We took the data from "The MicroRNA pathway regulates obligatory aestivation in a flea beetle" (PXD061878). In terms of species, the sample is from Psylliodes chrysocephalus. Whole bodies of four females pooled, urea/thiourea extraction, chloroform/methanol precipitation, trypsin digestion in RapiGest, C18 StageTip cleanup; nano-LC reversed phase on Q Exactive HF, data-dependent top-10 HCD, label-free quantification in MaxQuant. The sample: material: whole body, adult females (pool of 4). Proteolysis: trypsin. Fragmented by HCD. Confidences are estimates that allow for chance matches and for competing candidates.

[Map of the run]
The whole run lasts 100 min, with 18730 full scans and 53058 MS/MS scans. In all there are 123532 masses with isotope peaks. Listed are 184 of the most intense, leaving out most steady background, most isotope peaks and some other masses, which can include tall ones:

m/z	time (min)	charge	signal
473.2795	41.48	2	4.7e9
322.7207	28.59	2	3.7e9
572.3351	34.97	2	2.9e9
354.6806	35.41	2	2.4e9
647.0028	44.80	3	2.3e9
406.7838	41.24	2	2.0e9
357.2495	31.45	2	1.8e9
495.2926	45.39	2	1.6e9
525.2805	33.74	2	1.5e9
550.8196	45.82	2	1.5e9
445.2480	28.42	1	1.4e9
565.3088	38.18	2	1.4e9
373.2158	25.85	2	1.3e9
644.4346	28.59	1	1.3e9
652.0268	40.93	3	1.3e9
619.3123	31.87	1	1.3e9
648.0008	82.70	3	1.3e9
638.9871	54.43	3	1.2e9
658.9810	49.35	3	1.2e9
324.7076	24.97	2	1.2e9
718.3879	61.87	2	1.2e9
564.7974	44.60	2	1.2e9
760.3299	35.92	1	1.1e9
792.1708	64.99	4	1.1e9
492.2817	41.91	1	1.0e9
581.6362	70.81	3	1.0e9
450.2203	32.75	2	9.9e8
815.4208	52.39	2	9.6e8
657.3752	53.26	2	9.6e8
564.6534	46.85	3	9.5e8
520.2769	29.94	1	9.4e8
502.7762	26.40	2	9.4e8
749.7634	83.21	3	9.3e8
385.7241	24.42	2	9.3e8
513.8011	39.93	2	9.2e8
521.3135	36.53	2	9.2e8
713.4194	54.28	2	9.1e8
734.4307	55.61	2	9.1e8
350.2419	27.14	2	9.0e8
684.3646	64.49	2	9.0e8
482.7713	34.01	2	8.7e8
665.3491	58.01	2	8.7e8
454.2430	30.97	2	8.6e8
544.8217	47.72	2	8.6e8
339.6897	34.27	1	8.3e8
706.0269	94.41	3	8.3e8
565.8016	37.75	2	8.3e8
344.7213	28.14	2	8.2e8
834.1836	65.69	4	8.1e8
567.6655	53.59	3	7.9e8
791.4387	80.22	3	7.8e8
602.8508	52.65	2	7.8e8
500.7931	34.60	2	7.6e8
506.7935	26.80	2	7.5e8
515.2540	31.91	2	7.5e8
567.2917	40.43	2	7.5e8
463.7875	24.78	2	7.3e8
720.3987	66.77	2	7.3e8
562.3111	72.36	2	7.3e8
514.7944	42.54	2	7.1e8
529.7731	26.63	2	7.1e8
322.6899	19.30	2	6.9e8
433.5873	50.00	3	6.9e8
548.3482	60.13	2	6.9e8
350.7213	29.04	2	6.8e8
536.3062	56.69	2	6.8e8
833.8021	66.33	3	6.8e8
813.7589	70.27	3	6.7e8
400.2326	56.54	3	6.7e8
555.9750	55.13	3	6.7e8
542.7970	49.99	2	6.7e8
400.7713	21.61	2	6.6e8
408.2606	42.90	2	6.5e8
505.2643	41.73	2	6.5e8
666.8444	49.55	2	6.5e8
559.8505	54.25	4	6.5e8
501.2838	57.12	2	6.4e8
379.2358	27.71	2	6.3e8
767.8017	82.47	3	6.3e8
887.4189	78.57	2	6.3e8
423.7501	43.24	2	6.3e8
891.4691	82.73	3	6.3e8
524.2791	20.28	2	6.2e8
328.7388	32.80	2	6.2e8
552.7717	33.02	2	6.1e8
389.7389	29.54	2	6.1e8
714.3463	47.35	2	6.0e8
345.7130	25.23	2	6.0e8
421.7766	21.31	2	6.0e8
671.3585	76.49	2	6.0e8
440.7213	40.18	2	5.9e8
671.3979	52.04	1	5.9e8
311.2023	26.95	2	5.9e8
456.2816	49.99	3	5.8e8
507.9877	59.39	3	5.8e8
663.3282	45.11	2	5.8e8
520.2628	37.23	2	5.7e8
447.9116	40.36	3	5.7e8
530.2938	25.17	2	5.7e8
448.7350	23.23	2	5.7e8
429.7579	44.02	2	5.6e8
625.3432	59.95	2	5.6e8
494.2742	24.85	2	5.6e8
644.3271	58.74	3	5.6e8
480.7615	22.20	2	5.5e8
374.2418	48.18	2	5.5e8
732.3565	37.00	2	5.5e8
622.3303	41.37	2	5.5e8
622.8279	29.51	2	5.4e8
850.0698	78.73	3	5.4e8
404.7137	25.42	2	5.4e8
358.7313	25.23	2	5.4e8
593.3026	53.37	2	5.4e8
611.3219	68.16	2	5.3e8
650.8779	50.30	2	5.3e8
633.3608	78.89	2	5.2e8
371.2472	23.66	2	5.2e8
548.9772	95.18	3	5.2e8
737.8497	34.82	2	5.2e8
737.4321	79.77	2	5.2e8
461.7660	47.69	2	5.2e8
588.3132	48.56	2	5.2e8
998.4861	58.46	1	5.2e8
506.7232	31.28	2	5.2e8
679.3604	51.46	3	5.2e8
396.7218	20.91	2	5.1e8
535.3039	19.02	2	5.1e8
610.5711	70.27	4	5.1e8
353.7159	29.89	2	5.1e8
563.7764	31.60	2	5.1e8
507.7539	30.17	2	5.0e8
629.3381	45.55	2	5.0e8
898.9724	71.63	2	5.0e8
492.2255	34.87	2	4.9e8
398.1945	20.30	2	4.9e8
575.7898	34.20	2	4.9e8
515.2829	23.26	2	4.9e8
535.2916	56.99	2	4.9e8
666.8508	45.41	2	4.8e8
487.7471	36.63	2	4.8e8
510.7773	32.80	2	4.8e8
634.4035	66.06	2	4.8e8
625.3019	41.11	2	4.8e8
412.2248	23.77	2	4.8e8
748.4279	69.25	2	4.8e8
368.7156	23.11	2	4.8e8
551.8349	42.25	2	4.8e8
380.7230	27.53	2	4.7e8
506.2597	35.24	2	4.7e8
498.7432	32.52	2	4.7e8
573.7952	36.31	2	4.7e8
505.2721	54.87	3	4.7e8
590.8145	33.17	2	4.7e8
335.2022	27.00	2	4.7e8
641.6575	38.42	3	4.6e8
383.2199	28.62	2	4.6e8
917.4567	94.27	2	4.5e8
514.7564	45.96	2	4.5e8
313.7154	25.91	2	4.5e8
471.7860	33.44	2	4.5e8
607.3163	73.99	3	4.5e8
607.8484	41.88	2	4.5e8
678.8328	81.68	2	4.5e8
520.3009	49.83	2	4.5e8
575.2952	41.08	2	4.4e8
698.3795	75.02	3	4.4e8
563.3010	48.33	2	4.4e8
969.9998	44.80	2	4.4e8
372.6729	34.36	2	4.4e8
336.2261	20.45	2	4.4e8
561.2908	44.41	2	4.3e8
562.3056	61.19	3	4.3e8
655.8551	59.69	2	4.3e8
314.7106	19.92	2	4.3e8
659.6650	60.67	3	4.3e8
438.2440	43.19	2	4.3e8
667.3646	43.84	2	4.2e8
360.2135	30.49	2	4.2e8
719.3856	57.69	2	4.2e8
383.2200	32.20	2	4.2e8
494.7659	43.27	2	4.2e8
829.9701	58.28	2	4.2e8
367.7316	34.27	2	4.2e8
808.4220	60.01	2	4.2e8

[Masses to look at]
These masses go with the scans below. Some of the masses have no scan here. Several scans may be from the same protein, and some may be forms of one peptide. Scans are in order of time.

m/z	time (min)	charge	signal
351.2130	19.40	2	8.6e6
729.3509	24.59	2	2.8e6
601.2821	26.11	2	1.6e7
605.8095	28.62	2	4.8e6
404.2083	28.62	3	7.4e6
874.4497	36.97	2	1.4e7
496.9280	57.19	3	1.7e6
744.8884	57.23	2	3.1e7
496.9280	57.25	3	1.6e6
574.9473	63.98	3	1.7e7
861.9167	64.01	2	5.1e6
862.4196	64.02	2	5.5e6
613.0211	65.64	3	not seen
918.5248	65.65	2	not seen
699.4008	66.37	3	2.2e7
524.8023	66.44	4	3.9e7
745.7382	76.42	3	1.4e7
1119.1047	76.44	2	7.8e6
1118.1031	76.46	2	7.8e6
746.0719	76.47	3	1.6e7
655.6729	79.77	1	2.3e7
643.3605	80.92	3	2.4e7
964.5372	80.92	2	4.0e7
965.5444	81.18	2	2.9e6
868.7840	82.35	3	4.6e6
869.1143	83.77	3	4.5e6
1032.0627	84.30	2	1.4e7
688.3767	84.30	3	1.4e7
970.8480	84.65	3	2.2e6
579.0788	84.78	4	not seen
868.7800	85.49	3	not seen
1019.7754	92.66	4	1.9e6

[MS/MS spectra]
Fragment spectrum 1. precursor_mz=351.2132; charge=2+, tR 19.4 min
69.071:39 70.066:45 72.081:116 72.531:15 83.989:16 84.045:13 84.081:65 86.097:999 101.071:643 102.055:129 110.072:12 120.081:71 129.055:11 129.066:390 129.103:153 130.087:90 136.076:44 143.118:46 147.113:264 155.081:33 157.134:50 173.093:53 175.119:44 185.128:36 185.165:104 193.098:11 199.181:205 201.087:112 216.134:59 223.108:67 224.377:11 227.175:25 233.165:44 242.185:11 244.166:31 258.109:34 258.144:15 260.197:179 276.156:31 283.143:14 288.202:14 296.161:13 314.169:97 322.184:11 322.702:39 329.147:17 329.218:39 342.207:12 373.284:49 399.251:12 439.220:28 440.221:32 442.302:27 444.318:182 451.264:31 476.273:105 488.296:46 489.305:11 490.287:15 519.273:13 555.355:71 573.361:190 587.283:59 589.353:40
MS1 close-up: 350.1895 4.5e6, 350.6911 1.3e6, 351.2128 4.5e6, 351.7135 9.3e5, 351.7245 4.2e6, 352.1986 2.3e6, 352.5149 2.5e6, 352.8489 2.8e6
Assignments: 147.113 is y1+, 260.197 is y2+, 373.284 is y3+, 444.318 is y4+, 573.361 is y5+, 322.702 is y6++, 129.066 is b2+, 258.109 is b3+, 329.147 is b4+, 129.103 is y1-H2O+, 130.087 is y1-NH3+, 242.185 is y2-H2O+, 555.355 is y5-H2O+, 101.071 is a2+, 342.207 is precursor-H2O++, 157.134 is int AL-CO, 173.093 is int AE-CO, 185.128 is int AL, 199.181 is int LI-CO, 201.087 is int AE, 227.175 is int LI, 296.161 is int EAL-H2O, 314.169 is int EAL, 84.045 is E-H2O immonium, 84.081 is K-NH3 immonium, 86.097 is L/I immonium, 102.055 is E immonium
Possible sequences:
1. GAEALIK [0.99]
From: Fatty acid synthase (PSYICH_LOCUS3221, A0A9P0G9W7)

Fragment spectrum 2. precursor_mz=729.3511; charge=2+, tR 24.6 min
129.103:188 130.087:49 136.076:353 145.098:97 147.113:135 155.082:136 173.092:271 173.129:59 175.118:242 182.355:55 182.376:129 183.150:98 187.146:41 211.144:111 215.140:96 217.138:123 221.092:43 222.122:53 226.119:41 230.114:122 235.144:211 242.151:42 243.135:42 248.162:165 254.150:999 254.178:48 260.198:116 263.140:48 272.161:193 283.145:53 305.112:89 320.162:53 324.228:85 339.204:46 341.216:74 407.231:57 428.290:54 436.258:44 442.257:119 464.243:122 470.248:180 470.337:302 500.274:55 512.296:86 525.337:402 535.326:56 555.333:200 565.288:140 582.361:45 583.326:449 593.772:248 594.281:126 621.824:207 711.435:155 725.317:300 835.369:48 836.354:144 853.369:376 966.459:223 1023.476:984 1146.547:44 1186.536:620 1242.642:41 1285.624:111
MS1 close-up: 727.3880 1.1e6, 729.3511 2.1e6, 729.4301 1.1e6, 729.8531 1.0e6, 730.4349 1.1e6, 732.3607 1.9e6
Assignments: 147.113 is y1+, 248.162 is y2+, 464.243 is y4+, 565.288 is y5+, 725.317 is y6+, 853.369 is y7+, 966.459 is y8+, 1023.476 is y9+, 1186.536 is y10+, 593.772 is y10++, 1285.624 is y11+, 173.092 is b2+, 272.161 is b3+, 129.103 is y1-H2O+, 130.087 is y1-NH3+, 835.369 is y7-H2O+, 836.354 is y7-NH3+, 155.082 is b2-H2O+, 254.150 is b3-H2O+, 145.098 is a2+, 221.092 is int YG, 235.144 is int VY-CO, 242.151 is int LQ, 263.140 is int VY, 320.162 is int VYG, 136.076 is Y immonium
Possible sequences:
1. ATVYGLQC(cam)TSETK [0.99]
From: Fatty acid synthase (PSYICH_LOCUS3221, A0A9P0G9W7)

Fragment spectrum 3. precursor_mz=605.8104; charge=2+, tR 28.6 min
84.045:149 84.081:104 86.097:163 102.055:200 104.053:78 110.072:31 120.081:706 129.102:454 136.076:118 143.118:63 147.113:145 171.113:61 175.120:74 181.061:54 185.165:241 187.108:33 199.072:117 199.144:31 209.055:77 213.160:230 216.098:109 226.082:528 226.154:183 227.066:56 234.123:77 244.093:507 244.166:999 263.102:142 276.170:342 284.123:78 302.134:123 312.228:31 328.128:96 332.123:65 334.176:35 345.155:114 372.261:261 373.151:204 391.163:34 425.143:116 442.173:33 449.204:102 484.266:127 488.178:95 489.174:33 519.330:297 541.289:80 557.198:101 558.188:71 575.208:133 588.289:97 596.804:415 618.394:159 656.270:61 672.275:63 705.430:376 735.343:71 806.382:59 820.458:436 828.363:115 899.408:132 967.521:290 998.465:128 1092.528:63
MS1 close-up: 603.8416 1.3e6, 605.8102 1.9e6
Assignments: 147.113 is y1+, 244.166 is y2+, 372.261 is y3+, 519.330 is y4+, 618.394 is y5+, 705.430 is y6+, 820.458 is y7+, 967.521 is y8+, 484.266 is y8++, 541.289 is y9++, 244.093 is b2+, 391.163 is b3+, 129.102 is y1-H2O+, 226.154 is y2-H2O+, 226.082 is b2-H2O+, 227.066 is b2-NH3+, 373.151 is b3-H2O+, 488.178 is b4-H2O+, 575.208 is b5-H2O+, 102.055 is a1+, 216.098 is a2+, 596.804 is precursor-H2O++, 187.108 is int SV, 263.102 is int FD, 276.170 is int FK, 284.123 is int DSV-H2O, 302.134 is int DSV, 334.176 is int SVF, 449.204 is int FDSV, 84.045 is E-H2O immonium, 84.081 is K-NH3 immonium, 120.081 is F immonium
Possible sequences:
1. ENFDSVFKPK [0.99]
From: Fatty acid synthase (PSYICH_LOCUS3221, A0A9P0G9W7)
Likely interfering peptide: VIVAGVSC(cam)YSR [z=2] - 175.120 is y1+, 213.160 is b2+, 312.228 is b3+, 672.275 is y5+, 828.363 is y7+, 899.408 is y8+

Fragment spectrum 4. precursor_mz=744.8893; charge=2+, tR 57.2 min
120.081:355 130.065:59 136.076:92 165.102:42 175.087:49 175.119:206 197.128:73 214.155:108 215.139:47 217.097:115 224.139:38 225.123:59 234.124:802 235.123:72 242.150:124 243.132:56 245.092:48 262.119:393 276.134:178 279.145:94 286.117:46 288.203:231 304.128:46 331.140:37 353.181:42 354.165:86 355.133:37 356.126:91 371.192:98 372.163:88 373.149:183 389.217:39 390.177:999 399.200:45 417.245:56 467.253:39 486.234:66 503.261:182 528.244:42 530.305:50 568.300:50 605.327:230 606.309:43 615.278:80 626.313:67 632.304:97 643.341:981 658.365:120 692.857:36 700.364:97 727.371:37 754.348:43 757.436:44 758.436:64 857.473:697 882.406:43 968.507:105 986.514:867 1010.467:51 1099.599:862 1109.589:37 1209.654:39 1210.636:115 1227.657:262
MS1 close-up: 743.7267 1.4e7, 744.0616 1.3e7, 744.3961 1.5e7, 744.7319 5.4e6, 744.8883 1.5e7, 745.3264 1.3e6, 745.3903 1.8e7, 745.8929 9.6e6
Assignments: 175.119 is y1+, 288.203 is y2+, 417.245 is y3+, 643.341 is y5+, 857.473 is y7+, 986.514 is y8+, 1099.599 is y9+, 1227.657 is y10+, 262.119 is b2+, 390.177 is b3+, 503.261 is b4+, 632.304 is b5+, 626.313 is y5-NH3+, 968.507 is y8-H2O+, 1209.654 is y10-H2O+, 1210.636 is y10-NH3+, 605.327 is y10-H2O++, 245.092 is b2-NH3+, 372.163 is b3-H2O+, 373.149 is b3-NH3+, 486.234 is b4-NH3+, 615.278 is b5-NH3+, 727.371 is b6-H2O+, 234.124 is a2+, 197.128 is int LT-H2O, 214.155 is int QL-CO, 215.139 is int LT, 225.123 is int LE-H2O, 242.150 is int QL, 243.132 is int LE, 276.134 is int FQ, 353.181 is int QLE-H2O, 371.192 is int QLE, 389.217 is int FQL, 120.081 is F immonium
Possible sequences:
1. NFQLELTPEEIR [0.99]
From: Fatty acid synthase (PSYICH_LOCUS3221, A0A9P0G9W7)

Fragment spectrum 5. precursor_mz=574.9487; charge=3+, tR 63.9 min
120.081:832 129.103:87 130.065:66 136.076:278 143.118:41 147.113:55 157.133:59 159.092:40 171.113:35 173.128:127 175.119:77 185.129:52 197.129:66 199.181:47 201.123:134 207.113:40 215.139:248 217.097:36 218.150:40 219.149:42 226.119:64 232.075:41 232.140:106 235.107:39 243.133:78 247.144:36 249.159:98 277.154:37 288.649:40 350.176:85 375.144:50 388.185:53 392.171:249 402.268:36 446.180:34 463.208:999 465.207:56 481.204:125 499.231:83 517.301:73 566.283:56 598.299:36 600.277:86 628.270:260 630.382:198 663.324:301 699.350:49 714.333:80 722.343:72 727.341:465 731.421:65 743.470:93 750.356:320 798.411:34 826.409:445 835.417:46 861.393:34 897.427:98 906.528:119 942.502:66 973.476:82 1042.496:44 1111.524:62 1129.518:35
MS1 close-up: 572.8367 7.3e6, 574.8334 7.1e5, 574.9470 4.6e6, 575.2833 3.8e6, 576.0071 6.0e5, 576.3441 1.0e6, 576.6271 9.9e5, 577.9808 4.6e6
Assignments: 175.119 is y1+, 232.140 is y2+, 392.171 is y3+, 463.208 is y4+, 288.649 is y5++, 663.324 is y6+, 750.356 is y7+, 897.427 is y8+, 481.204 is b4+, 628.270 is b5+, 727.341 is b6+, 826.409 is b7+, 973.476 is b8+, 375.144 is y3-NH3+, 446.180 is y4-NH3+, 1042.496 is b9-H2O+, 201.123 is a2+, 600.277 is a5+, 699.350 is a6+, 798.411 is a7+, 157.133 is int IA-CO, 185.129 is int IA, 207.113 is int FS-CO, 217.097 is int FS-H2O, 219.149 is int FV-CO, 232.075 is int AC(cam), 235.107 is int FS, 247.144 is int FV, 499.231 is int DHFV, 120.081 is F immonium
Possible sequences:
1. DLDHFVVFSSIAC(cam)GR [0.99]
From: Fatty acid synthase (PSYICH_LOCUS3221, A0A9P0G9W7)

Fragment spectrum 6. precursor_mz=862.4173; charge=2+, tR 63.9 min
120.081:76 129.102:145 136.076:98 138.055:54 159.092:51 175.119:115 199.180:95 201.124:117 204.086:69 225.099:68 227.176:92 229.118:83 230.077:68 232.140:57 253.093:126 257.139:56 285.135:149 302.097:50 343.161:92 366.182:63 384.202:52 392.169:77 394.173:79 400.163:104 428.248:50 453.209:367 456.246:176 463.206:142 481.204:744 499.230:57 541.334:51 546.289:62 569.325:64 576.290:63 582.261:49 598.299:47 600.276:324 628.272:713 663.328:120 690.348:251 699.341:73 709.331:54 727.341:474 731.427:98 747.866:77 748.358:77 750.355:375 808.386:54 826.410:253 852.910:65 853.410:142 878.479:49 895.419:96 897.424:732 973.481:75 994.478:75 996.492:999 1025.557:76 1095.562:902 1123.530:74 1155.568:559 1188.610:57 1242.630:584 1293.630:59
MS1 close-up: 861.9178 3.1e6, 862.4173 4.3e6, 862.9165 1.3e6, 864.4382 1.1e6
Assignments: 175.119 is y1+, 232.140 is y2+, 392.169 is y3+, 463.206 is y4+, 576.290 is y5+, 663.328 is y6+, 750.355 is y7+, 897.424 is y8+, 996.492 is y9+, 1095.562 is y10+, 1242.630 is y11+, 690.348 is y12++, 747.866 is y13++, 229.118 is b2+, 481.204 is b4+, 628.272 is b5+, 727.341 is b6+, 826.410 is b7+, 973.481 is b8+, 709.331 is b6-H2O+, 201.124 is a2+, 453.209 is a4+, 600.276 is a5+, 699.341 is a6+, 852.910 is precursor-H2O++, 853.410 is precursor-NH3++, 225.099 is int DH-CO, 253.093 is int DH, 257.139 is int HF-CO, 285.135 is int HF, 384.202 is int HFV, 400.163 is int DHF, 499.230 is int DHFV, 120.081 is F immonium
Possible sequences:
1. DLDHFVVFSSIAC(cam)GR picked at isotope +1 [0.99]
From: Fatty acid synthase (PSYICH_LOCUS3221, A0A9P0G9W7)

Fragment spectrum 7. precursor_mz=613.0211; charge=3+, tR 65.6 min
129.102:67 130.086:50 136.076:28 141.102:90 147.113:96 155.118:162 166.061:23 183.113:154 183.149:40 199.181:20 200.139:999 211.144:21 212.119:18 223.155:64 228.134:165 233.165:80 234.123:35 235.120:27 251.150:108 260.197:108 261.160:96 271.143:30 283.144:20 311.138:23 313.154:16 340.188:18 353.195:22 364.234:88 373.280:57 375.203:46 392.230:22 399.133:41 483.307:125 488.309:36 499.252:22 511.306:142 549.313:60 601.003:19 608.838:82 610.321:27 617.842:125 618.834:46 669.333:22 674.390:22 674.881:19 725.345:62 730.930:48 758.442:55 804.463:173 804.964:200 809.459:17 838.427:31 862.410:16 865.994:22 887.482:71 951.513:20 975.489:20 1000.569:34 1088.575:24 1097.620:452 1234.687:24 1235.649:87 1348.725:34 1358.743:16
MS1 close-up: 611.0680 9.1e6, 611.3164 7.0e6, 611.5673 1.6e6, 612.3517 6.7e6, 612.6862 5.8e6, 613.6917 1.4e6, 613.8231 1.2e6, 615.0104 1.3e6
Assignments: 147.113 is y1+, 260.197 is y2+, 373.280 is y3+, 488.309 is y4+, 758.442 is y7+, 887.482 is y8+, 1000.569 is y9+, 1097.620 is y10+, 549.313 is y10++, 1234.687 is y11+, 617.842 is y11++, 674.390 is y12++, 730.930 is y13++, 804.463 is y14++, 228.134 is b2+, 375.203 is b3+, 129.102 is y1-H2O+, 130.086 is y1-NH3+, 608.838 is y11-H2O++, 200.139 is a2+, 183.149 is int PI-CO, 211.144 is int PI, 223.155 is int LH-CO, 233.165 is int IF-CO, 235.120 is int HP, 251.150 is int LH, 261.160 is int IF, 340.188 is int PIE, 364.234 is int LLH, 511.306 is int FLLH, 610.321 is int PIEGNV, 804.964 is y14++ isotope
Possible sequences:
1. NIFLLHPIEGNVDILK picked at isotope +2 [0.99]
From: Fatty acid synthase (PSYICH_LOCUS3221, A0A9P0G9W7)

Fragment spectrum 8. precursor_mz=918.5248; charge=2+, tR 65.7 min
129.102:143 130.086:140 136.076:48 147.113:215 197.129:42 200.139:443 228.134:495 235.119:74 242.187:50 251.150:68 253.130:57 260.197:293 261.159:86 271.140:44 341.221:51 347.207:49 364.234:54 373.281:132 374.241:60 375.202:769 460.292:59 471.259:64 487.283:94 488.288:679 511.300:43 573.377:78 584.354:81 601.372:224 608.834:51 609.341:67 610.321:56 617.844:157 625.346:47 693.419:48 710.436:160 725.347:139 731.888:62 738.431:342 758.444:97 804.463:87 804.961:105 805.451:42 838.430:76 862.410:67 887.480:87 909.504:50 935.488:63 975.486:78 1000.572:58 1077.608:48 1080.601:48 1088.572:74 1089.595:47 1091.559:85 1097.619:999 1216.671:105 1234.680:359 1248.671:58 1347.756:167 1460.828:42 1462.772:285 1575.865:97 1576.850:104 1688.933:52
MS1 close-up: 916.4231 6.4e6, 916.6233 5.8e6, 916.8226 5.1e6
Assignments: 147.113 is y1+, 260.197 is y2+, 373.281 is y3+, 758.444 is y7+, 887.480 is y8+, 1000.572 is y9+, 1097.619 is y10+, 1234.680 is y11+, 617.844 is y11++, 804.463 is y14++, 228.134 is b2+, 375.202 is b3+, 488.288 is b4+, 601.372 is b5+, 738.431 is b6+, 1077.608 is b9+, 1248.671 is b11+, 1347.756 is b12+, 1462.772 is b13+, 731.888 is b13++, 1575.865 is b14+, 1688.933 is b15+, 129.102 is y1-H2O+, 130.086 is y1-NH3+, 242.187 is y2-H2O+, 1080.601 is y10-NH3+, 1216.671 is y11-H2O+, 608.834 is y11-H2O++, 471.259 is b4-NH3+, 200.139 is a2+, 347.207 is a3+, 460.292 is a4+, 573.377 is a5+, 710.436 is a6+, 909.504 is precursor-NH3++, 235.119 is int HP, 251.150 is int LH, 261.159 is int IF, 271.140 is int GNV, 364.234 is int LLH, 511.300 is int FLLH, 610.321 is int PIEGNV, 804.961 is y14++ isotope
Possible sequences:
1. NIFLLHPIEGNVDILK picked at isotope +1 [0.99]
From: Fatty acid synthase (PSYICH_LOCUS3221, A0A9P0G9W7)

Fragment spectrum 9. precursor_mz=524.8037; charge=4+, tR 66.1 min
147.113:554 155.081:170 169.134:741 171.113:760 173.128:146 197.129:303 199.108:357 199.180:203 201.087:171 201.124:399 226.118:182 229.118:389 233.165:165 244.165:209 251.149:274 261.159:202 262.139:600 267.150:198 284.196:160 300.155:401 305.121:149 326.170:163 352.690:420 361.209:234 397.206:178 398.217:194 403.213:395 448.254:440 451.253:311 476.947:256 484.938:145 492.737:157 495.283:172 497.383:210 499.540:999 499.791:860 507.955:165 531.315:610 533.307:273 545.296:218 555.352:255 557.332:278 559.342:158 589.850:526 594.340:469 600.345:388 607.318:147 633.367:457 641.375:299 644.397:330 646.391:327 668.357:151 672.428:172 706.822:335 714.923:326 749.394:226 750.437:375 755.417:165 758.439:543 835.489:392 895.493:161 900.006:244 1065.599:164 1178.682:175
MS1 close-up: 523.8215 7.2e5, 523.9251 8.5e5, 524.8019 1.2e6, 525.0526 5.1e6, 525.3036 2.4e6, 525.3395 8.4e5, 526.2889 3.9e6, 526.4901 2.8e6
Assignments: 147.113 is y1+, 262.139 is y2+, 361.209 is y3+, 531.315 is y5+, 644.397 is y6+, 758.439 is y7+, 895.493 is y8+, 448.254 is y8++, 1065.599 is y10+, 533.307 is y10++, 1178.682 is y11+, 589.850 is y11++, 646.391 is y12++, 714.923 is y13++, 476.947 is y13+++, 750.437 is y14++, 835.489 is y16++, 557.332 is y16+++, 900.006 is y17++, 600.345 is y17+++, 633.367 is y18+++, 499.540 is y19++++, 199.108 is b2+, 668.357 is b7+, 403.213 is b8++, 484.938 is b14+++, 171.113 is a2+, 169.134 is int PV-CO, 197.129 is int PV, 201.087 is int EA, 201.124 is int VE-CO, 229.118 is int VE, 251.149 is int HI, 284.196 is int ILG, 300.155 is int VEA, 326.170 is int PVE, 397.206 is int PVEA, 499.791 is y19++++ isotope
Possible sequences:
1. TPVEAVAHILGIHNLGLVDK [0.99]
From: Fatty acid synthase (PSYICH_LOCUS3221, A0A9P0G9W7)

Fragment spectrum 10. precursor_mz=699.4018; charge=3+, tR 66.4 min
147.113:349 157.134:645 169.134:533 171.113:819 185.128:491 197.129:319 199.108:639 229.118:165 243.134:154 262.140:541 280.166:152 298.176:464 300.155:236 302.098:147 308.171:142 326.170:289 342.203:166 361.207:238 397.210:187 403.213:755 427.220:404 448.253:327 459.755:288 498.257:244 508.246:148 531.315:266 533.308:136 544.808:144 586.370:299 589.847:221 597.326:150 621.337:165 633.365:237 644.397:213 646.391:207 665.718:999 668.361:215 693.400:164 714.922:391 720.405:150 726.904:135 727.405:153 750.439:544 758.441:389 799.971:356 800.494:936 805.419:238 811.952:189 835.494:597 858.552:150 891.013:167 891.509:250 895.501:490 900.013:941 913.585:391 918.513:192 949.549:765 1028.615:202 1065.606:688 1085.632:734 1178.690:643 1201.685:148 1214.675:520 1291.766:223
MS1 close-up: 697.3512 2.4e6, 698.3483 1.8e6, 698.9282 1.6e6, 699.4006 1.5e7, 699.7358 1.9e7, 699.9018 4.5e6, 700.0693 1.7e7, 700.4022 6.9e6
Same neutral mass as scan 9, in a different charge state and at about the same time. The peaks in common include that scan's y11+, y11++, y12++, y13++, y14++, y16++, y17++ and y18+++.
Assignments: 147.113 is y1+, 262.140 is y2+, 361.207 is y3+, 531.315 is y5+, 644.397 is y6+, 758.441 is y7+, 895.501 is y8+, 448.253 is y8++, 1065.606 is y10+, 533.308 is y10++, 1178.690 is y11+, 589.847 is y11++, 1291.766 is y12+, 646.391 is y12++, 714.922 is y13++, 750.439 is y14++, 799.971 is y15++, 835.494 is y16++, 900.013 is y17++, 949.549 is y18++, 633.365 is y18+++, 665.718 is y19+++, 199.108 is b2+, 298.176 is b3+, 427.220 is b4+, 498.257 is b5+, 597.326 is b6+, 668.361 is b7+, 805.419 is b8+, 403.213 is b8++, 918.513 is b9+, 459.755 is b9++, 544.808 is b11++, 1201.685 is b12+, 726.904 is b14++, 811.952 is b16++, 891.013 is y17-H2O++, 891.509 is y17-NH3++, 280.166 is b3-H2O+, 171.113 is a2+, 693.400 is precursor-H2O+++, 169.134 is int PV-CO, 197.129 is int PV, 229.118 is int VE, 300.155 is int VEA, 308.171 is int VAH, 326.170 is int PVE, 397.210 is int PVEA, 727.405 is b14++ isotope
Possible sequences:
1. TPVEAVAHILGIHNLGLVDK [0.98]
From: Fatty acid synthase (PSYICH_LOCUS3221, A0A9P0G9W7)
Likely interfering peptide: ALEGDLTLNAILR [z=2] - 185.128 is b2+, 586.370 is y5+, 800.494 is y7+, 913.585 is y8+, 1028.615 is y9+, 1085.632 is y10+, 1214.675 is y11+

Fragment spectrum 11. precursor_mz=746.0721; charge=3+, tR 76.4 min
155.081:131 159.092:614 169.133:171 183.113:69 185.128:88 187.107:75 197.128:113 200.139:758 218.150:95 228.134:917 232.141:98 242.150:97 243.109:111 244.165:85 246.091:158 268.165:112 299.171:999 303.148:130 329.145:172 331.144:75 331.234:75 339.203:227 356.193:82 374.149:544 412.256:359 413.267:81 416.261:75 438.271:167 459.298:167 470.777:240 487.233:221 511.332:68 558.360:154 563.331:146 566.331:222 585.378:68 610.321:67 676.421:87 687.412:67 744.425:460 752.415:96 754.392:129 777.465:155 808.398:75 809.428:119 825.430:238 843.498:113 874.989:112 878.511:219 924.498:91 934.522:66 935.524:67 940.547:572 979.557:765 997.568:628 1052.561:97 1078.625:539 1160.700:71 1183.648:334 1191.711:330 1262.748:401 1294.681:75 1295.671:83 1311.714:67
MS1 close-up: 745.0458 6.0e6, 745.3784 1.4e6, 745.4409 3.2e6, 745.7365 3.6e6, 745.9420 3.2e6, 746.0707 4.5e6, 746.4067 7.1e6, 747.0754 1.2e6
Assignments: 218.150 is y2+, 331.234 is y3+, 459.298 is y5+, 558.360 is y6+, 744.425 is y8+, 843.498 is y9+, 940.547 is y10+, 470.777 is y10++, 997.568 is y11+, 1183.648 is y12+, 1311.714 is y13+, 874.989 is y18++, 246.091 is b2+, 374.149 is b3+, 487.233 is b4+, 754.392 is b7+, 825.430 is b8+, 924.498 is b9+, 1052.561 is b10+, 200.139 is y2-H2O+, 979.557 is y11-H2O+, 1294.681 is y13-NH3+, 808.398 is b8-NH3+, 155.081 is int PG, 169.133 is int PV-CO, 185.128 is int LA, 197.128 is int PV, 228.134 is int VQ, 242.150 is int QL, 243.109 is int NQ, 268.165 is int LPG, 299.171 is int AVQ, 339.203 is int QLP, 356.193 is int NQL, 412.256 is int LAVQ, 438.271 is int PGLAV, 566.331 is int PGLAVQ, 159.092 is W immonium
Possible sequences:
1. MNQLPGLAVQWGPVGEVGALAK picked at isotope +1 [0.99]
From: Fatty acid synthase (PSYICH_LOCUS3221, A0A9P0G9W7)

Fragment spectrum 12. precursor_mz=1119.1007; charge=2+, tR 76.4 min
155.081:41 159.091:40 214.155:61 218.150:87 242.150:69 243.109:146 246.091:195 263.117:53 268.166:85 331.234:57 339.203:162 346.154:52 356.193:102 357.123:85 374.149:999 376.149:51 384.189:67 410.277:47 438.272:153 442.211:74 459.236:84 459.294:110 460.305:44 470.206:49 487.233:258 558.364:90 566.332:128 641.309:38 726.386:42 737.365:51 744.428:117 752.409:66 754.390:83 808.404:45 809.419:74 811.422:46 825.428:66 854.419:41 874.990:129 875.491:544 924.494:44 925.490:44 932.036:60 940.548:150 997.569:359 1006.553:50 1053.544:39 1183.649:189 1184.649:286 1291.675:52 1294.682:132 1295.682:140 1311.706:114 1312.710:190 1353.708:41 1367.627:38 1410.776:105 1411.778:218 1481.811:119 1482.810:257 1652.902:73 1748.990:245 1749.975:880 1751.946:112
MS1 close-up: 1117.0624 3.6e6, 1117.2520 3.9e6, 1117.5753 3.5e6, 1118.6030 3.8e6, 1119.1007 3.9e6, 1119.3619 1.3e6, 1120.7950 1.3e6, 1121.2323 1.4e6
Assignments: 218.150 is y2+, 331.234 is y3+, 459.294 is y5+, 558.364 is y6+, 744.428 is y8+, 940.548 is y10+, 997.569 is y11+, 1183.649 is y12+, 1312.710 is y13+, 1411.778 is y14+, 1482.810 is y15+, 1652.902 is y17+, 1749.975 is y18+, 875.491 is y18++, 932.036 is y19++, 246.091 is b2+, 374.149 is b3+, 487.233 is b4+, 641.309 is b6+, 754.390 is b7+, 825.428 is b8+, 924.494 is b9+, 1053.544 is b10+, 1294.682 is y13-H2O+, 1295.682 is y13-NH3+, 357.123 is b3-NH3+, 470.206 is b4-NH3+, 737.365 is b7-NH3+, 808.404 is b8-NH3+, 346.154 is a3+, 459.236 is a4+, 155.081 is int PG, 214.155 is int QL-CO, 242.150 is int QL, 243.109 is int NQ, 268.166 is int LPG, 339.203 is int QLP, 356.193 is int NQL, 438.272 is int PGLAV, 159.091 is W immonium, 925.490 is b9+ isotope, 1184.649 is y12+ isotope
Possible sequences:
1. MNQLPGLAVQ(deam)WGPVGEVGALAK picked at isotope +1 [0.45]
2. MNQLPGLAVQWGPVGEVGALAK picked at isotope +2 [0.45]
From: Fatty acid synthase (PSYICH_LOCUS3221, A0A9P0G9W7)

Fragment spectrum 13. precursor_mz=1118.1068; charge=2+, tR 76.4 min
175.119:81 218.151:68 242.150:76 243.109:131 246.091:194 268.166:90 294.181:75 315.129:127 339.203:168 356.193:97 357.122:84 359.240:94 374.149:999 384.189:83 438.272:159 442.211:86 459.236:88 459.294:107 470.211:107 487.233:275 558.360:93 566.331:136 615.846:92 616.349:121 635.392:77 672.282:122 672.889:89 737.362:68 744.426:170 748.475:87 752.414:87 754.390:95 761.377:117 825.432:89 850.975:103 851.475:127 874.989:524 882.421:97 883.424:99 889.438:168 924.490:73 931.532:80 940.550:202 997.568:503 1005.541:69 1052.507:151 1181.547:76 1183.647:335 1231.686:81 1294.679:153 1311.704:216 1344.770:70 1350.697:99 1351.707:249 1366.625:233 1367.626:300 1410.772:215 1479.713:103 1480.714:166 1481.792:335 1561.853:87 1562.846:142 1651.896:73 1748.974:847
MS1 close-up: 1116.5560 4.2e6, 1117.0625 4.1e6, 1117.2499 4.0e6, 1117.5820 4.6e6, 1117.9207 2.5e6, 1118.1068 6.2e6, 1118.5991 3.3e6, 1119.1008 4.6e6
Assignments: 218.151 is y2+, 459.294 is y5+, 558.360 is y6+, 744.426 is y8+, 940.550 is y10+, 997.568 is y11+, 1183.647 is y12+, 1311.704 is y13+, 1410.772 is y14+, 1748.974 is y18+, 874.989 is y18++, 931.532 is y19++, 246.091 is b2+, 374.149 is b3+, 487.233 is b4+, 754.390 is b7+, 825.432 is b8+, 924.490 is b9+, 1294.679 is y13-NH3+, 357.122 is b3-NH3+, 470.211 is b4-NH3+, 737.362 is b7-NH3+, 459.236 is a4+, 242.150 is int QL, 243.109 is int NQ, 268.166 is int LPG, 339.203 is int QLP, 356.193 is int NQL, 438.272 is int PGLAV, 566.331 is int PGLAVQ
Possible sequences:
1. MNQLPGLAVQWGPVGEVGALAK [0.99]
From: Fatty acid synthase (PSYICH_LOCUS3221, A0A9P0G9W7)

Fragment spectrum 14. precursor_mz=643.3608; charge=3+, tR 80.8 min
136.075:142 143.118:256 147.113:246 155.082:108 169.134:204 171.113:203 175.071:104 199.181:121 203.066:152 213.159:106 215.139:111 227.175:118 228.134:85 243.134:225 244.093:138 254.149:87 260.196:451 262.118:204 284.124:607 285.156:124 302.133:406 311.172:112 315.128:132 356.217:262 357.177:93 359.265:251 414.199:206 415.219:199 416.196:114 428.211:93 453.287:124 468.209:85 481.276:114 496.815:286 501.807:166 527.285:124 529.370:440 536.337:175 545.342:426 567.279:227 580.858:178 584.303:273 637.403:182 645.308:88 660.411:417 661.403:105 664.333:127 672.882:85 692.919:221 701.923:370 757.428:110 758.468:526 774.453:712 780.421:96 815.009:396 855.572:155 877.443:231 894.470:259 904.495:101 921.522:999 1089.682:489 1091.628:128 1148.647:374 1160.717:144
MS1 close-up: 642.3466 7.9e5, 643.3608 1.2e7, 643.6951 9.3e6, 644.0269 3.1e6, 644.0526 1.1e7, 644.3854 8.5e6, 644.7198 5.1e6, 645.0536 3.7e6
Assignments: 147.113 is y1+, 260.196 is y2+, 359.265 is y3+, 529.370 is y5+, 660.411 is y6+, 774.453 is y7+, 921.522 is y8+, 1091.628 is y10+, 1148.647 is y11+, 171.113 is b2+, 285.156 is b3+, 414.199 is b4+, 527.285 is b5+, 584.303 is b6+, 780.421 is b8+, 894.470 is b10+, 757.428 is y7-NH3+, 904.495 is y8-NH3+, 567.279 is b6-NH3+, 664.333 is b7-NH3+, 877.443 is b10-NH3+, 143.118 is a2+, 155.082 is int GP, 213.159 is int LV, 215.139 is int EL-CO, 228.134 is int GGI, 243.134 is int EL, 244.093 is int NE, 254.149 is int GPV, 262.118 is int FN, 311.172 is int GPVG, 315.128 is int ANE, 357.177 is int NEL, 416.196 is int NMGL, 428.211 is int ANEL
Possible sequences:
1. VANELGPVGGIFNMGLVLK [0.99]
From: Fatty acid synthase (PSYICH_LOCUS3221, A0A9P0G9W7)

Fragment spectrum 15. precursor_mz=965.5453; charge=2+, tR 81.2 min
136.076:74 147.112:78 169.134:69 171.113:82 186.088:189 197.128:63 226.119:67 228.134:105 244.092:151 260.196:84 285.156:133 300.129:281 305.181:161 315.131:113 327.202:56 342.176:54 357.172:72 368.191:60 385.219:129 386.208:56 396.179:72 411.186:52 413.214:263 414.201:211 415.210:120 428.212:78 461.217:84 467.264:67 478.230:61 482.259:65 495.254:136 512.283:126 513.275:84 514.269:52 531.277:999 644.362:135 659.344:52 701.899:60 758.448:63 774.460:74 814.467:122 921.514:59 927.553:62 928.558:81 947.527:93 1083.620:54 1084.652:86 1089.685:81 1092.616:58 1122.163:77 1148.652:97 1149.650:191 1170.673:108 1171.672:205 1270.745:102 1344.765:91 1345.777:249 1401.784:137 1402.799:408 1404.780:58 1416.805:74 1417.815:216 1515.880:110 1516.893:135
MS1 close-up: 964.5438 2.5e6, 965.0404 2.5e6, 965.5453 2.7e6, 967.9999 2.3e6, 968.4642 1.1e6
Assignments: 147.112 is y1+, 260.196 is y2+, 774.460 is y7+, 921.514 is y8+, 1148.652 is y11+, 1344.765 is y13+, 1401.784 is y14+, 171.113 is b2+, 285.156 is b3+, 414.201 is b4+, 1149.650 is y11+ isotope, 1345.777 is y13+ isotope, 1402.799 is y14+ isotope
Possible sequences:
1. VANELGPVGGIFNMGLVLK picked at isotope +2 [0.90]
From: Fatty acid synthase (PSYICH_LOCUS3221, A0A9P0G9W7)

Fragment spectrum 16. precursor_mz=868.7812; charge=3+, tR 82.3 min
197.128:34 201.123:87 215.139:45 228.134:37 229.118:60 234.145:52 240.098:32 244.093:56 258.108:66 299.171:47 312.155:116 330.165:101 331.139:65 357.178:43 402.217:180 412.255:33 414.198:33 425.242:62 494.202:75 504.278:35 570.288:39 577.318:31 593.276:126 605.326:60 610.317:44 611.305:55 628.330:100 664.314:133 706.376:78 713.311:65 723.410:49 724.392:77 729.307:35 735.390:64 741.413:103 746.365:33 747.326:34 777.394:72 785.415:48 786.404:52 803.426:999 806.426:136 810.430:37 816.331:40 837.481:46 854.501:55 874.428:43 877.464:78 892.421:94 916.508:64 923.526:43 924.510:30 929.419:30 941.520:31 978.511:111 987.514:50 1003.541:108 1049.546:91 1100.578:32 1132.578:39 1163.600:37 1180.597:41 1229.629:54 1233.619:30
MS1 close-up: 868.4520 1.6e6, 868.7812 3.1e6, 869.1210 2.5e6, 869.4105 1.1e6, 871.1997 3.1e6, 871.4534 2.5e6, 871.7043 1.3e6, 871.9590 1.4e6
Assignments: 234.145 is y2+, 504.278 is y5+, 605.326 is y6+, 706.376 is y7+, 803.426 is y8+, 402.217 is y8++, 916.508 is y9+, 1003.541 is y10+, 1132.578 is y11+, 1233.619 is y12+, 229.118 is b2+, 330.165 is b3+, 628.330 is b6+, 741.413 is b7+, 854.501 is b8+, 941.520 is b9+, 785.415 is y8-H2O+, 786.404 is y8-NH3+, 312.155 is b3-H2O+, 425.242 is b4-H2O+, 610.317 is b6-H2O+, 611.305 is b6-NH3+, 723.410 is b7-H2O+, 724.392 is b7-NH3+, 923.526 is b9-H2O+, 924.510 is b9-NH3+, 201.123 is a2+, 197.128 is int LT-H2O, 215.139 is int LT, 228.134 is int LN, 299.171 is int LNA, 412.255 is int LNAL, 414.198 is int PTTN, 570.288 is int PTTNGV
Possible sequences:
1. DLTLNALISLGGSDTESIPTTNGVSK picked at isotope +1 [0.90]
From: Fatty acid synthase (PSYICH_LOCUS3221, A0A9P0G9W7)

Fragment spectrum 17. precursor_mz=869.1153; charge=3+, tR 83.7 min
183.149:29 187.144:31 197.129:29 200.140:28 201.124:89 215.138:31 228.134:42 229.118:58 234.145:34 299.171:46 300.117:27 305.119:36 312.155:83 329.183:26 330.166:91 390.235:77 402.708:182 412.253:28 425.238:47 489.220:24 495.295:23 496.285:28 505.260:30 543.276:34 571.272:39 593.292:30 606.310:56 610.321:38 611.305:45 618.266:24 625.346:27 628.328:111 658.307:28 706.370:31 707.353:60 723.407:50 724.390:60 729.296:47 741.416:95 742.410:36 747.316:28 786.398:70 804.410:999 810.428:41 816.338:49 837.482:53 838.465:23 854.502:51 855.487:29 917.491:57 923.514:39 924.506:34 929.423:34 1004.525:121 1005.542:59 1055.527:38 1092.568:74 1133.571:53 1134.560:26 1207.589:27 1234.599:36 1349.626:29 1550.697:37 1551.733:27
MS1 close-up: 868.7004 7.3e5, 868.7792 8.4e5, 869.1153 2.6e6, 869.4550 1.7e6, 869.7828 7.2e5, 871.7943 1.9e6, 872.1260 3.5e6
Assignments: 234.145 is y2+, 390.235 is y4+, 505.260 is y5+, 606.310 is y6+, 707.353 is y7+, 804.410 is y8+, 402.708 is y8++, 917.491 is y9+, 1004.525 is y10+, 1133.571 is y11+, 1234.599 is y12+, 1349.626 is y13+, 1550.697 is y16+, 229.118 is b2+, 330.166 is b3+, 628.328 is b6+, 741.416 is b7+, 854.502 is b8+, 786.398 is y8-H2O+, 312.155 is b3-H2O+, 425.238 is b4-H2O+, 610.321 is b6-H2O+, 611.305 is b6-NH3+, 723.407 is b7-H2O+, 724.390 is b7-NH3+, 837.482 is b8-NH3+, 923.514 is b9-H2O+, 924.506 is b9-NH3+, 201.124 is a2+, 187.144 is int LT-CO, 197.129 is int LT-H2O, 200.140 is int LN-CO, 215.138 is int LT, 228.134 is int LN, 299.171 is int LNA, 329.183 is int TLN, 412.253 is int LNAL, 571.272 is int PTTN(deam)GV
Possible sequences:
1. DLTLNALISLGGSDTESIPTTN(deam)GVSK picked at isotope +1 [0.90]
From: Fatty acid synthase (PSYICH_LOCUS3221, A0A9P0G9W7)

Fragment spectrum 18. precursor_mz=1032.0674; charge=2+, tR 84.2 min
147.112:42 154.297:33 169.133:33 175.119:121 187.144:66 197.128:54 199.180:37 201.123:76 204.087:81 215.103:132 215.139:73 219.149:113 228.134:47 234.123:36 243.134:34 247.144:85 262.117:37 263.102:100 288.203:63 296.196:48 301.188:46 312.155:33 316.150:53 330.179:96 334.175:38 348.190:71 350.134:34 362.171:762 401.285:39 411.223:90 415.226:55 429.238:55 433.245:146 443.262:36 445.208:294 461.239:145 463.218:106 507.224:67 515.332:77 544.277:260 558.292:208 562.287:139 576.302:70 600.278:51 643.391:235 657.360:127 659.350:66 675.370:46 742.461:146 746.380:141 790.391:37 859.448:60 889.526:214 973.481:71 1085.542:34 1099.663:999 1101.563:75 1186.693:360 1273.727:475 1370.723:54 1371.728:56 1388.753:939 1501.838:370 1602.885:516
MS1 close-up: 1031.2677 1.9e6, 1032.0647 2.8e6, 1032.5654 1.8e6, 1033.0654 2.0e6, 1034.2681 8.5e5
Assignments: 175.119 is y1+, 288.203 is y2+, 401.285 is y3+, 515.332 is y4+, 643.391 is y5+, 742.461 is y6+, 889.526 is y7+, 1099.663 is y9+, 1186.693 is y10+, 1273.727 is y11+, 1388.753 is y12+, 1501.838 is y13+, 1602.885 is y14+, 215.103 is b2+, 362.171 is b3+, 461.239 is b4+, 562.287 is b5+, 675.370 is b6+, 790.391 is b7+, 1371.728 is y12-NH3+, 544.277 is b5-H2O+, 657.360 is b6-H2O+, 334.175 is a3+, 433.245 is a4+, 187.144 is int TI-CO, 197.128 is int TI-H2O, 201.123 is int VT, 215.139 is int TI, 219.149 is int FV-CO, 228.134 is int VQ, 247.144 is int FV, 263.102 is int DF, 316.150 is int IDS, 330.179 is int FVT-H2O, 348.190 is int FVT, 429.238 is int VTID, 463.218 is int DFVT
Possible sequences:
1. VDFVTIDSSPIFVQNLLR [0.99]
From: Fatty acid synthase (PSYICH_LOCUS3221, A0A9P0G9W7)

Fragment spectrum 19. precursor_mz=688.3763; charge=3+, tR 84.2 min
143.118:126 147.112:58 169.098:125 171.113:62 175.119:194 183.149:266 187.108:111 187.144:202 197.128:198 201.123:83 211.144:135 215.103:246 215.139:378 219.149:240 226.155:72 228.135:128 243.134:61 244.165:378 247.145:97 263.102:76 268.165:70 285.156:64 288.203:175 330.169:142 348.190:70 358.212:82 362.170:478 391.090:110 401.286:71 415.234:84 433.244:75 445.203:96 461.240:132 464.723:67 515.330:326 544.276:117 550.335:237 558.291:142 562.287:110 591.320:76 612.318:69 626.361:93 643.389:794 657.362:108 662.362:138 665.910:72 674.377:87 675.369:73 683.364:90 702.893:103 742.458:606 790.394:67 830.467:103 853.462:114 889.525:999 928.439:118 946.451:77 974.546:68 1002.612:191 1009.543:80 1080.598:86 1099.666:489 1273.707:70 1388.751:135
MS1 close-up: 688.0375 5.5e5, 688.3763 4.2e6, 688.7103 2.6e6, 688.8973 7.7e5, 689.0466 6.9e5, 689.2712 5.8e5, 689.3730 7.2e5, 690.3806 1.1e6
The same neutral mass as scan 18, in a different charge state and at about the same time. Shared peaks include that scan's y2+, y3+, y4+, y5+, y6+, y7+, y9+ and y12+.
Assignments: 175.119 is y1+, 288.203 is y2+, 401.286 is y3+, 515.330 is y4+, 643.389 is y5+, 742.458 is y6+, 889.525 is y7+, 1002.612 is y8+, 1099.666 is y9+, 550.335 is y9++, 1388.751 is y12+, 215.103 is b2+, 362.170 is b3+, 461.240 is b4+, 562.287 is b5+, 675.369 is b6+, 790.394 is b7+, 626.361 is y5-NH3+, 544.276 is b5-H2O+, 657.362 is b6-H2O+, 946.451 is b9-H2O+, 187.108 is a2+, 433.244 is a4+, 183.149 is int PI-CO, 187.144 is int TI-CO, 197.128 is int TI-H2O, 201.123 is int VT, 211.144 is int PI, 215.139 is int TI, 219.149 is int FV-CO, 228.135 is int VQ, 247.145 is int FV, 263.102 is int DF, 330.169 is int TID, 348.190 is int FVT, 358.212 is int PIF
Possible sequences:
1. VDFVTIDSSPIFVQNLLR [0.99]
From: Fatty acid synthase (PSYICH_LOCUS3221, A0A9P0G9W7)

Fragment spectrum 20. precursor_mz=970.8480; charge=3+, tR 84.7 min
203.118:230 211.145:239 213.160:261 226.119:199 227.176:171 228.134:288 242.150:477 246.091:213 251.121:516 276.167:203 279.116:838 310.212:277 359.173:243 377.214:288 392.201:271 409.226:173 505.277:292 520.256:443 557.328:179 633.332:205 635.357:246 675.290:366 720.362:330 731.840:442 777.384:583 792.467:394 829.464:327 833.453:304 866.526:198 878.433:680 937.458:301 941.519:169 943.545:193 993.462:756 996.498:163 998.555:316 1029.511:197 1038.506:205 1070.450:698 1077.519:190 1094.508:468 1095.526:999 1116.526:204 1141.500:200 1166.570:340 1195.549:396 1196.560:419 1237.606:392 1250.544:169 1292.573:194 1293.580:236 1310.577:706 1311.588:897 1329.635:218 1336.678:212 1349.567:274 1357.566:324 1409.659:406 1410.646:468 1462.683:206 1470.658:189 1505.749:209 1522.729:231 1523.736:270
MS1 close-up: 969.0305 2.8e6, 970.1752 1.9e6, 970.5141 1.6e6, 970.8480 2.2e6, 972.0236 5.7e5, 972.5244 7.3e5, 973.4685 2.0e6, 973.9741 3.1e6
Assignments: 276.167 is y2+, 377.214 is y3+, 505.277 is y4+, 633.332 is y5+, 720.362 is y6+, 777.384 is y7+, 878.433 is y8+, 993.462 is y9+, 1094.508 is y10+, 1195.549 is y11+, 1310.577 is y12+, 1409.659 is y13+, 1522.729 is y14+, 279.116 is b2+, 392.201 is b3+, 520.256 is b4+, 829.464 is b7+, 1292.573 is y12-H2O+, 251.121 is a2+, 310.212 is int PLV, 1196.560 is y11+ isotope, 1293.580 is y12-H2O+ isotope, 1311.588 is y12+ isotope, 1523.736 is y14+ isotope
Possible sequences:
1. FMLQPLVIGSSIVLVDTTDTGSQQTTR picked at isotope +3 [0.99]
From: Fatty acid synthase (PSYICH_LOCUS3221, A0A9P0G9W7)

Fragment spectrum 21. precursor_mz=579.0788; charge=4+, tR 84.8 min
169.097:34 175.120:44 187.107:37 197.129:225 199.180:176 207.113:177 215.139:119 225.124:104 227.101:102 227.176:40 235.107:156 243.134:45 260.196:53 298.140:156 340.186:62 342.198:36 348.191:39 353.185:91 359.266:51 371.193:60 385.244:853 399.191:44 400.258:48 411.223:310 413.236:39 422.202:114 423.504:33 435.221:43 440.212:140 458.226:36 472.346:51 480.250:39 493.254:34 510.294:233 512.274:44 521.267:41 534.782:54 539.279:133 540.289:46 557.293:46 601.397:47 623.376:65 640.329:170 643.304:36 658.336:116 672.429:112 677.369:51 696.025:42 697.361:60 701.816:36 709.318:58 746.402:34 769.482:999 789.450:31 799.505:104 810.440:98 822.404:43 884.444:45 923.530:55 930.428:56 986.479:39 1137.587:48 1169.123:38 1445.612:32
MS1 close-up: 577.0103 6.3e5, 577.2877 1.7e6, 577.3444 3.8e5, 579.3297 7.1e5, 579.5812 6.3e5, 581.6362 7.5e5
Assignments: 260.196 is y2+, 359.266 is y3+, 472.346 is y4+, 601.397 is y5+, 672.429 is y6+, 769.482 is y7+, 385.244 is y7++, 623.376 is y11++, 243.134 is b2+, 371.193 is b3+, 458.226 is b4+, 557.293 is b5+, 658.336 is b6+, 884.444 is b8+, 225.124 is b2-H2O+, 353.185 is b3-H2O+, 440.212 is b4-H2O+, 539.279 is b5-H2O+, 640.329 is b6-H2O+, 1137.587 is b11-H2O+, 215.139 is a2+, 169.097 is int PA, 187.107 is int SV, 199.180 is int LI-CO, 227.101 is int PE, 227.176 is int LI, 298.140 is int PAE, 340.186 is int PEL, 411.223 is int PELA, 413.236 is int AEIV, 435.221 is int LASY, 510.294 is int PAEIV
Possible sequences:
1. EIQSVTPELASYLIPAEIVIK [0.99]
From: Fatty acid synthase (PSYICH_LOCUS3221, A0A9P0G9W7)

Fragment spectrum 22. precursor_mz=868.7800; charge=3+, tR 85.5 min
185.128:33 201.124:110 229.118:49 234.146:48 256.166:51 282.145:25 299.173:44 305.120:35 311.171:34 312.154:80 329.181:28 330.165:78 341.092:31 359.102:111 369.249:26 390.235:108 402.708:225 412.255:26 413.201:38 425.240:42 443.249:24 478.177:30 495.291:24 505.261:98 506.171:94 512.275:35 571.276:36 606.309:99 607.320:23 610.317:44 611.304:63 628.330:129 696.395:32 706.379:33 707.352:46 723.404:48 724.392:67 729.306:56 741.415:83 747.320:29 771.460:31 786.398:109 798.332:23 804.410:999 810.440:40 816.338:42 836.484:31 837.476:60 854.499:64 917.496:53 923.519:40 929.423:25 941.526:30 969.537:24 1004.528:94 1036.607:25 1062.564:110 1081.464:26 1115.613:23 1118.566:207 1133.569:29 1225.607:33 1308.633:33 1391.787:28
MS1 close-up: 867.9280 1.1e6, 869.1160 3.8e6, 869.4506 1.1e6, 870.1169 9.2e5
Assignments: 234.146 is y2+, 390.235 is y4+, 505.261 is y5+, 606.309 is y6+, 707.352 is y7+, 804.410 is y8+, 402.708 is y8++, 917.496 is y9+, 1004.528 is y10+, 1133.569 is y11+, 229.118 is b2+, 330.165 is b3+, 443.249 is b4+, 628.330 is b6+, 741.415 is b7+, 854.499 is b8+, 941.526 is b9+, 786.398 is y8-H2O+, 312.154 is b3-H2O+, 425.240 is b4-H2O+, 610.317 is b6-H2O+, 611.304 is b6-NH3+, 723.404 is b7-H2O+, 724.392 is b7-NH3+, 836.484 is b8-H2O+, 837.476 is b8-NH3+, 923.519 is b9-H2O+, 1036.607 is b10-H2O+, 201.124 is a2+, 185.128 is int AL, 299.173 is int LNA, 311.171 is int TLN-H2O, 329.181 is int TLN, 412.255 is int LNAL, 571.276 is int PTTN(deam)GV
Possible sequences:
1. DLTLNALISLGGSDTESIPTTN(deam)GVSK [0.99]
From: Fatty acid synthase (PSYICH_LOCUS3221, A0A9P0G9W7)

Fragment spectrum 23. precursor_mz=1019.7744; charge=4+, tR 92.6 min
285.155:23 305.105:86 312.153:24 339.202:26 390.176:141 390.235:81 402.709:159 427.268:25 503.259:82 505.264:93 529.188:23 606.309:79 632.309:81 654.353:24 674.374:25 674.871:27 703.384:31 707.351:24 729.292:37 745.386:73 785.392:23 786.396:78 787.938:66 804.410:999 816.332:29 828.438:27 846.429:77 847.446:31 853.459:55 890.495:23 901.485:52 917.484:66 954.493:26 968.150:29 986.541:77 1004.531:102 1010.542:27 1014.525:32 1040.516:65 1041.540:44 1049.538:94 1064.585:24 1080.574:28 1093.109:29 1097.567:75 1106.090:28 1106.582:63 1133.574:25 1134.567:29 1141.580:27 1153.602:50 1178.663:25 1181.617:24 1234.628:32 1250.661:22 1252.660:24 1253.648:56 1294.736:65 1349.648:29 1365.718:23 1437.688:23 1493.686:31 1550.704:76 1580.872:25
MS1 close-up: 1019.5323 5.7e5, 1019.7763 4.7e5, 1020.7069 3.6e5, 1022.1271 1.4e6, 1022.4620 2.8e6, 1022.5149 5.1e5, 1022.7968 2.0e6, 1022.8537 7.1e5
Assignments: 390.235 is y4+, 505.264 is y5+, 606.309 is y6+, 707.351 is y7+, 804.410 is y8+, 402.709 is y8++, 917.484 is y9+, 1004.531 is y10+, 1133.574 is y11+, 1234.628 is y12+, 1349.648 is y13+, 1493.686 is y15+, 1550.704 is y16+, 390.176 is b3+, 503.259 is b4+, 632.309 is b5+, 745.386 is b6+, 846.429 is b7+, 1049.538 is b18++, 1106.090 is b19++, 786.396 is y8-H2O+, 828.438 is b7-H2O+, 1097.567 is b19-NH3++, 1153.602 is b20-H2O++
Possible sequences:
1. NFQLELTPEEIRDLTLNALISLGGSDTESIPTTN(deam)GVSK picked at isotope +2 [0.90]
From: Fatty acid synthase (PSYICH_LOCUS3221, A0A9P0G9W7)

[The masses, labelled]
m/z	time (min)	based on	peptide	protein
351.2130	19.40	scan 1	GAEALIK	Fatty acid synthase (A0A9P0G9W7)
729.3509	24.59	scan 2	ATVYGLQC(cam)TSETK	Fatty acid synthase (A0A9P0G9W7)
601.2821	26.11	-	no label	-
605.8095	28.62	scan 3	ENFDSVFKPK	Fatty acid synthase (A0A9P0G9W7)
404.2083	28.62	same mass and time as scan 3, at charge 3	ENFDSVFKPK	Fatty acid synthase (A0A9P0G9W7)
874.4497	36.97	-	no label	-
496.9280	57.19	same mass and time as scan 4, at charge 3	NFQLELTPEEIR	Fatty acid synthase (A0A9P0G9W7)
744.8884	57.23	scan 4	NFQLELTPEEIR	Fatty acid synthase (A0A9P0G9W7)
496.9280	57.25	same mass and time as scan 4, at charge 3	NFQLELTPEEIR	Fatty acid synthase (A0A9P0G9W7)
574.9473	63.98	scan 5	DLDHFVVFSSIAC(cam)GR	Fatty acid synthase (A0A9P0G9W7)
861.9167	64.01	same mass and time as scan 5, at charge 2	DLDHFVVFSSIAC(cam)GR	Fatty acid synthase (A0A9P0G9W7)
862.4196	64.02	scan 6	DLDHFVVFSSIAC(cam)GR picked at isotope +1	Fatty acid synthase (A0A9P0G9W7)
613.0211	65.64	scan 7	NIFLLHPIEGNVDILK picked at isotope +2	Fatty acid synthase (A0A9P0G9W7)
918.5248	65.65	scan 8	NIFLLHPIEGNVDILK picked at isotope +1	Fatty acid synthase (A0A9P0G9W7)
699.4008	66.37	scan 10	TPVEAVAHILGIHNLGLVDK	Fatty acid synthase (A0A9P0G9W7)
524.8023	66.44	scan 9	TPVEAVAHILGIHNLGLVDK	Fatty acid synthase (A0A9P0G9W7)
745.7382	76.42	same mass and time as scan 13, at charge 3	MNQLPGLAVQWGPVGEVGALAK	Fatty acid synthase (A0A9P0G9W7)
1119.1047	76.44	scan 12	MNQLPGLAVQ(deam)WGPVGEVGALAK picked at isotope +1 (uncertain)	Fatty acid synthase (A0A9P0G9W7)
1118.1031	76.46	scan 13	MNQLPGLAVQWGPVGEVGALAK	Fatty acid synthase (A0A9P0G9W7)
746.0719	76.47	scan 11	MNQLPGLAVQWGPVGEVGALAK picked at isotope +1	Fatty acid synthase (A0A9P0G9W7)
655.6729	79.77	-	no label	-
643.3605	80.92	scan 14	VANELGPVGGIFNMGLVLK	Fatty acid synthase (A0A9P0G9W7)
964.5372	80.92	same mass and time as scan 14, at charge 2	VANELGPVGGIFNMGLVLK	Fatty acid synthase (A0A9P0G9W7)
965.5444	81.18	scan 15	VANELGPVGGIFNMGLVLK picked at isotope +2	Fatty acid synthase (A0A9P0G9W7)
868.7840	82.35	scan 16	DLTLNALISLGGSDTESIPTTNGVSK picked at isotope +1	Fatty acid synthase (A0A9P0G9W7)
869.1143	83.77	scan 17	DLTLNALISLGGSDTESIPTTN(deam)GVSK picked at isotope +1	Fatty acid synthase (A0A9P0G9W7)
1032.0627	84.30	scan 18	VDFVTIDSSPIFVQNLLR	Fatty acid synthase (A0A9P0G9W7)
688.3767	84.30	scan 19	VDFVTIDSSPIFVQNLLR	Fatty acid synthase (A0A9P0G9W7)
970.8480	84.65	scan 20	FMLQPLVIGSSIVLVDTTDTGSQQTTR picked at isotope +3	Fatty acid synthase (A0A9P0G9W7)
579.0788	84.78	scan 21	EIQSVTPELASYLIPAEIVIK	Fatty acid synthase (A0A9P0G9W7)
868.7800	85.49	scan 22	DLTLNALISLGGSDTESIPTTN(deam)GVSK	Fatty acid synthase (A0A9P0G9W7)
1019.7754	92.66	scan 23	NFQLELTPEEIRDLTLNALISLGGSDTESIPTTN(deam)GVSK picked at isotope +2	Fatty acid synthase (A0A9P0G9W7)

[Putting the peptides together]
- Scans 1, 2, 3, 4, 5, 6, 7, 8, 9, 10, 11, 12, 13, 14, 15, 16, 17, 18, 19, 20, 21, 22 and 23: 14 peptides of Fatty acid synthase (PSYICH_LOCUS3221, A0A9P0G9W7). These scans cover residues 1783-1808, 1818-1827, 1844-1858, 1882-1903, 1929-1975, 1999-2057, 2067-2082, 2090-2102 and 2152-2169 of its 2318 residues.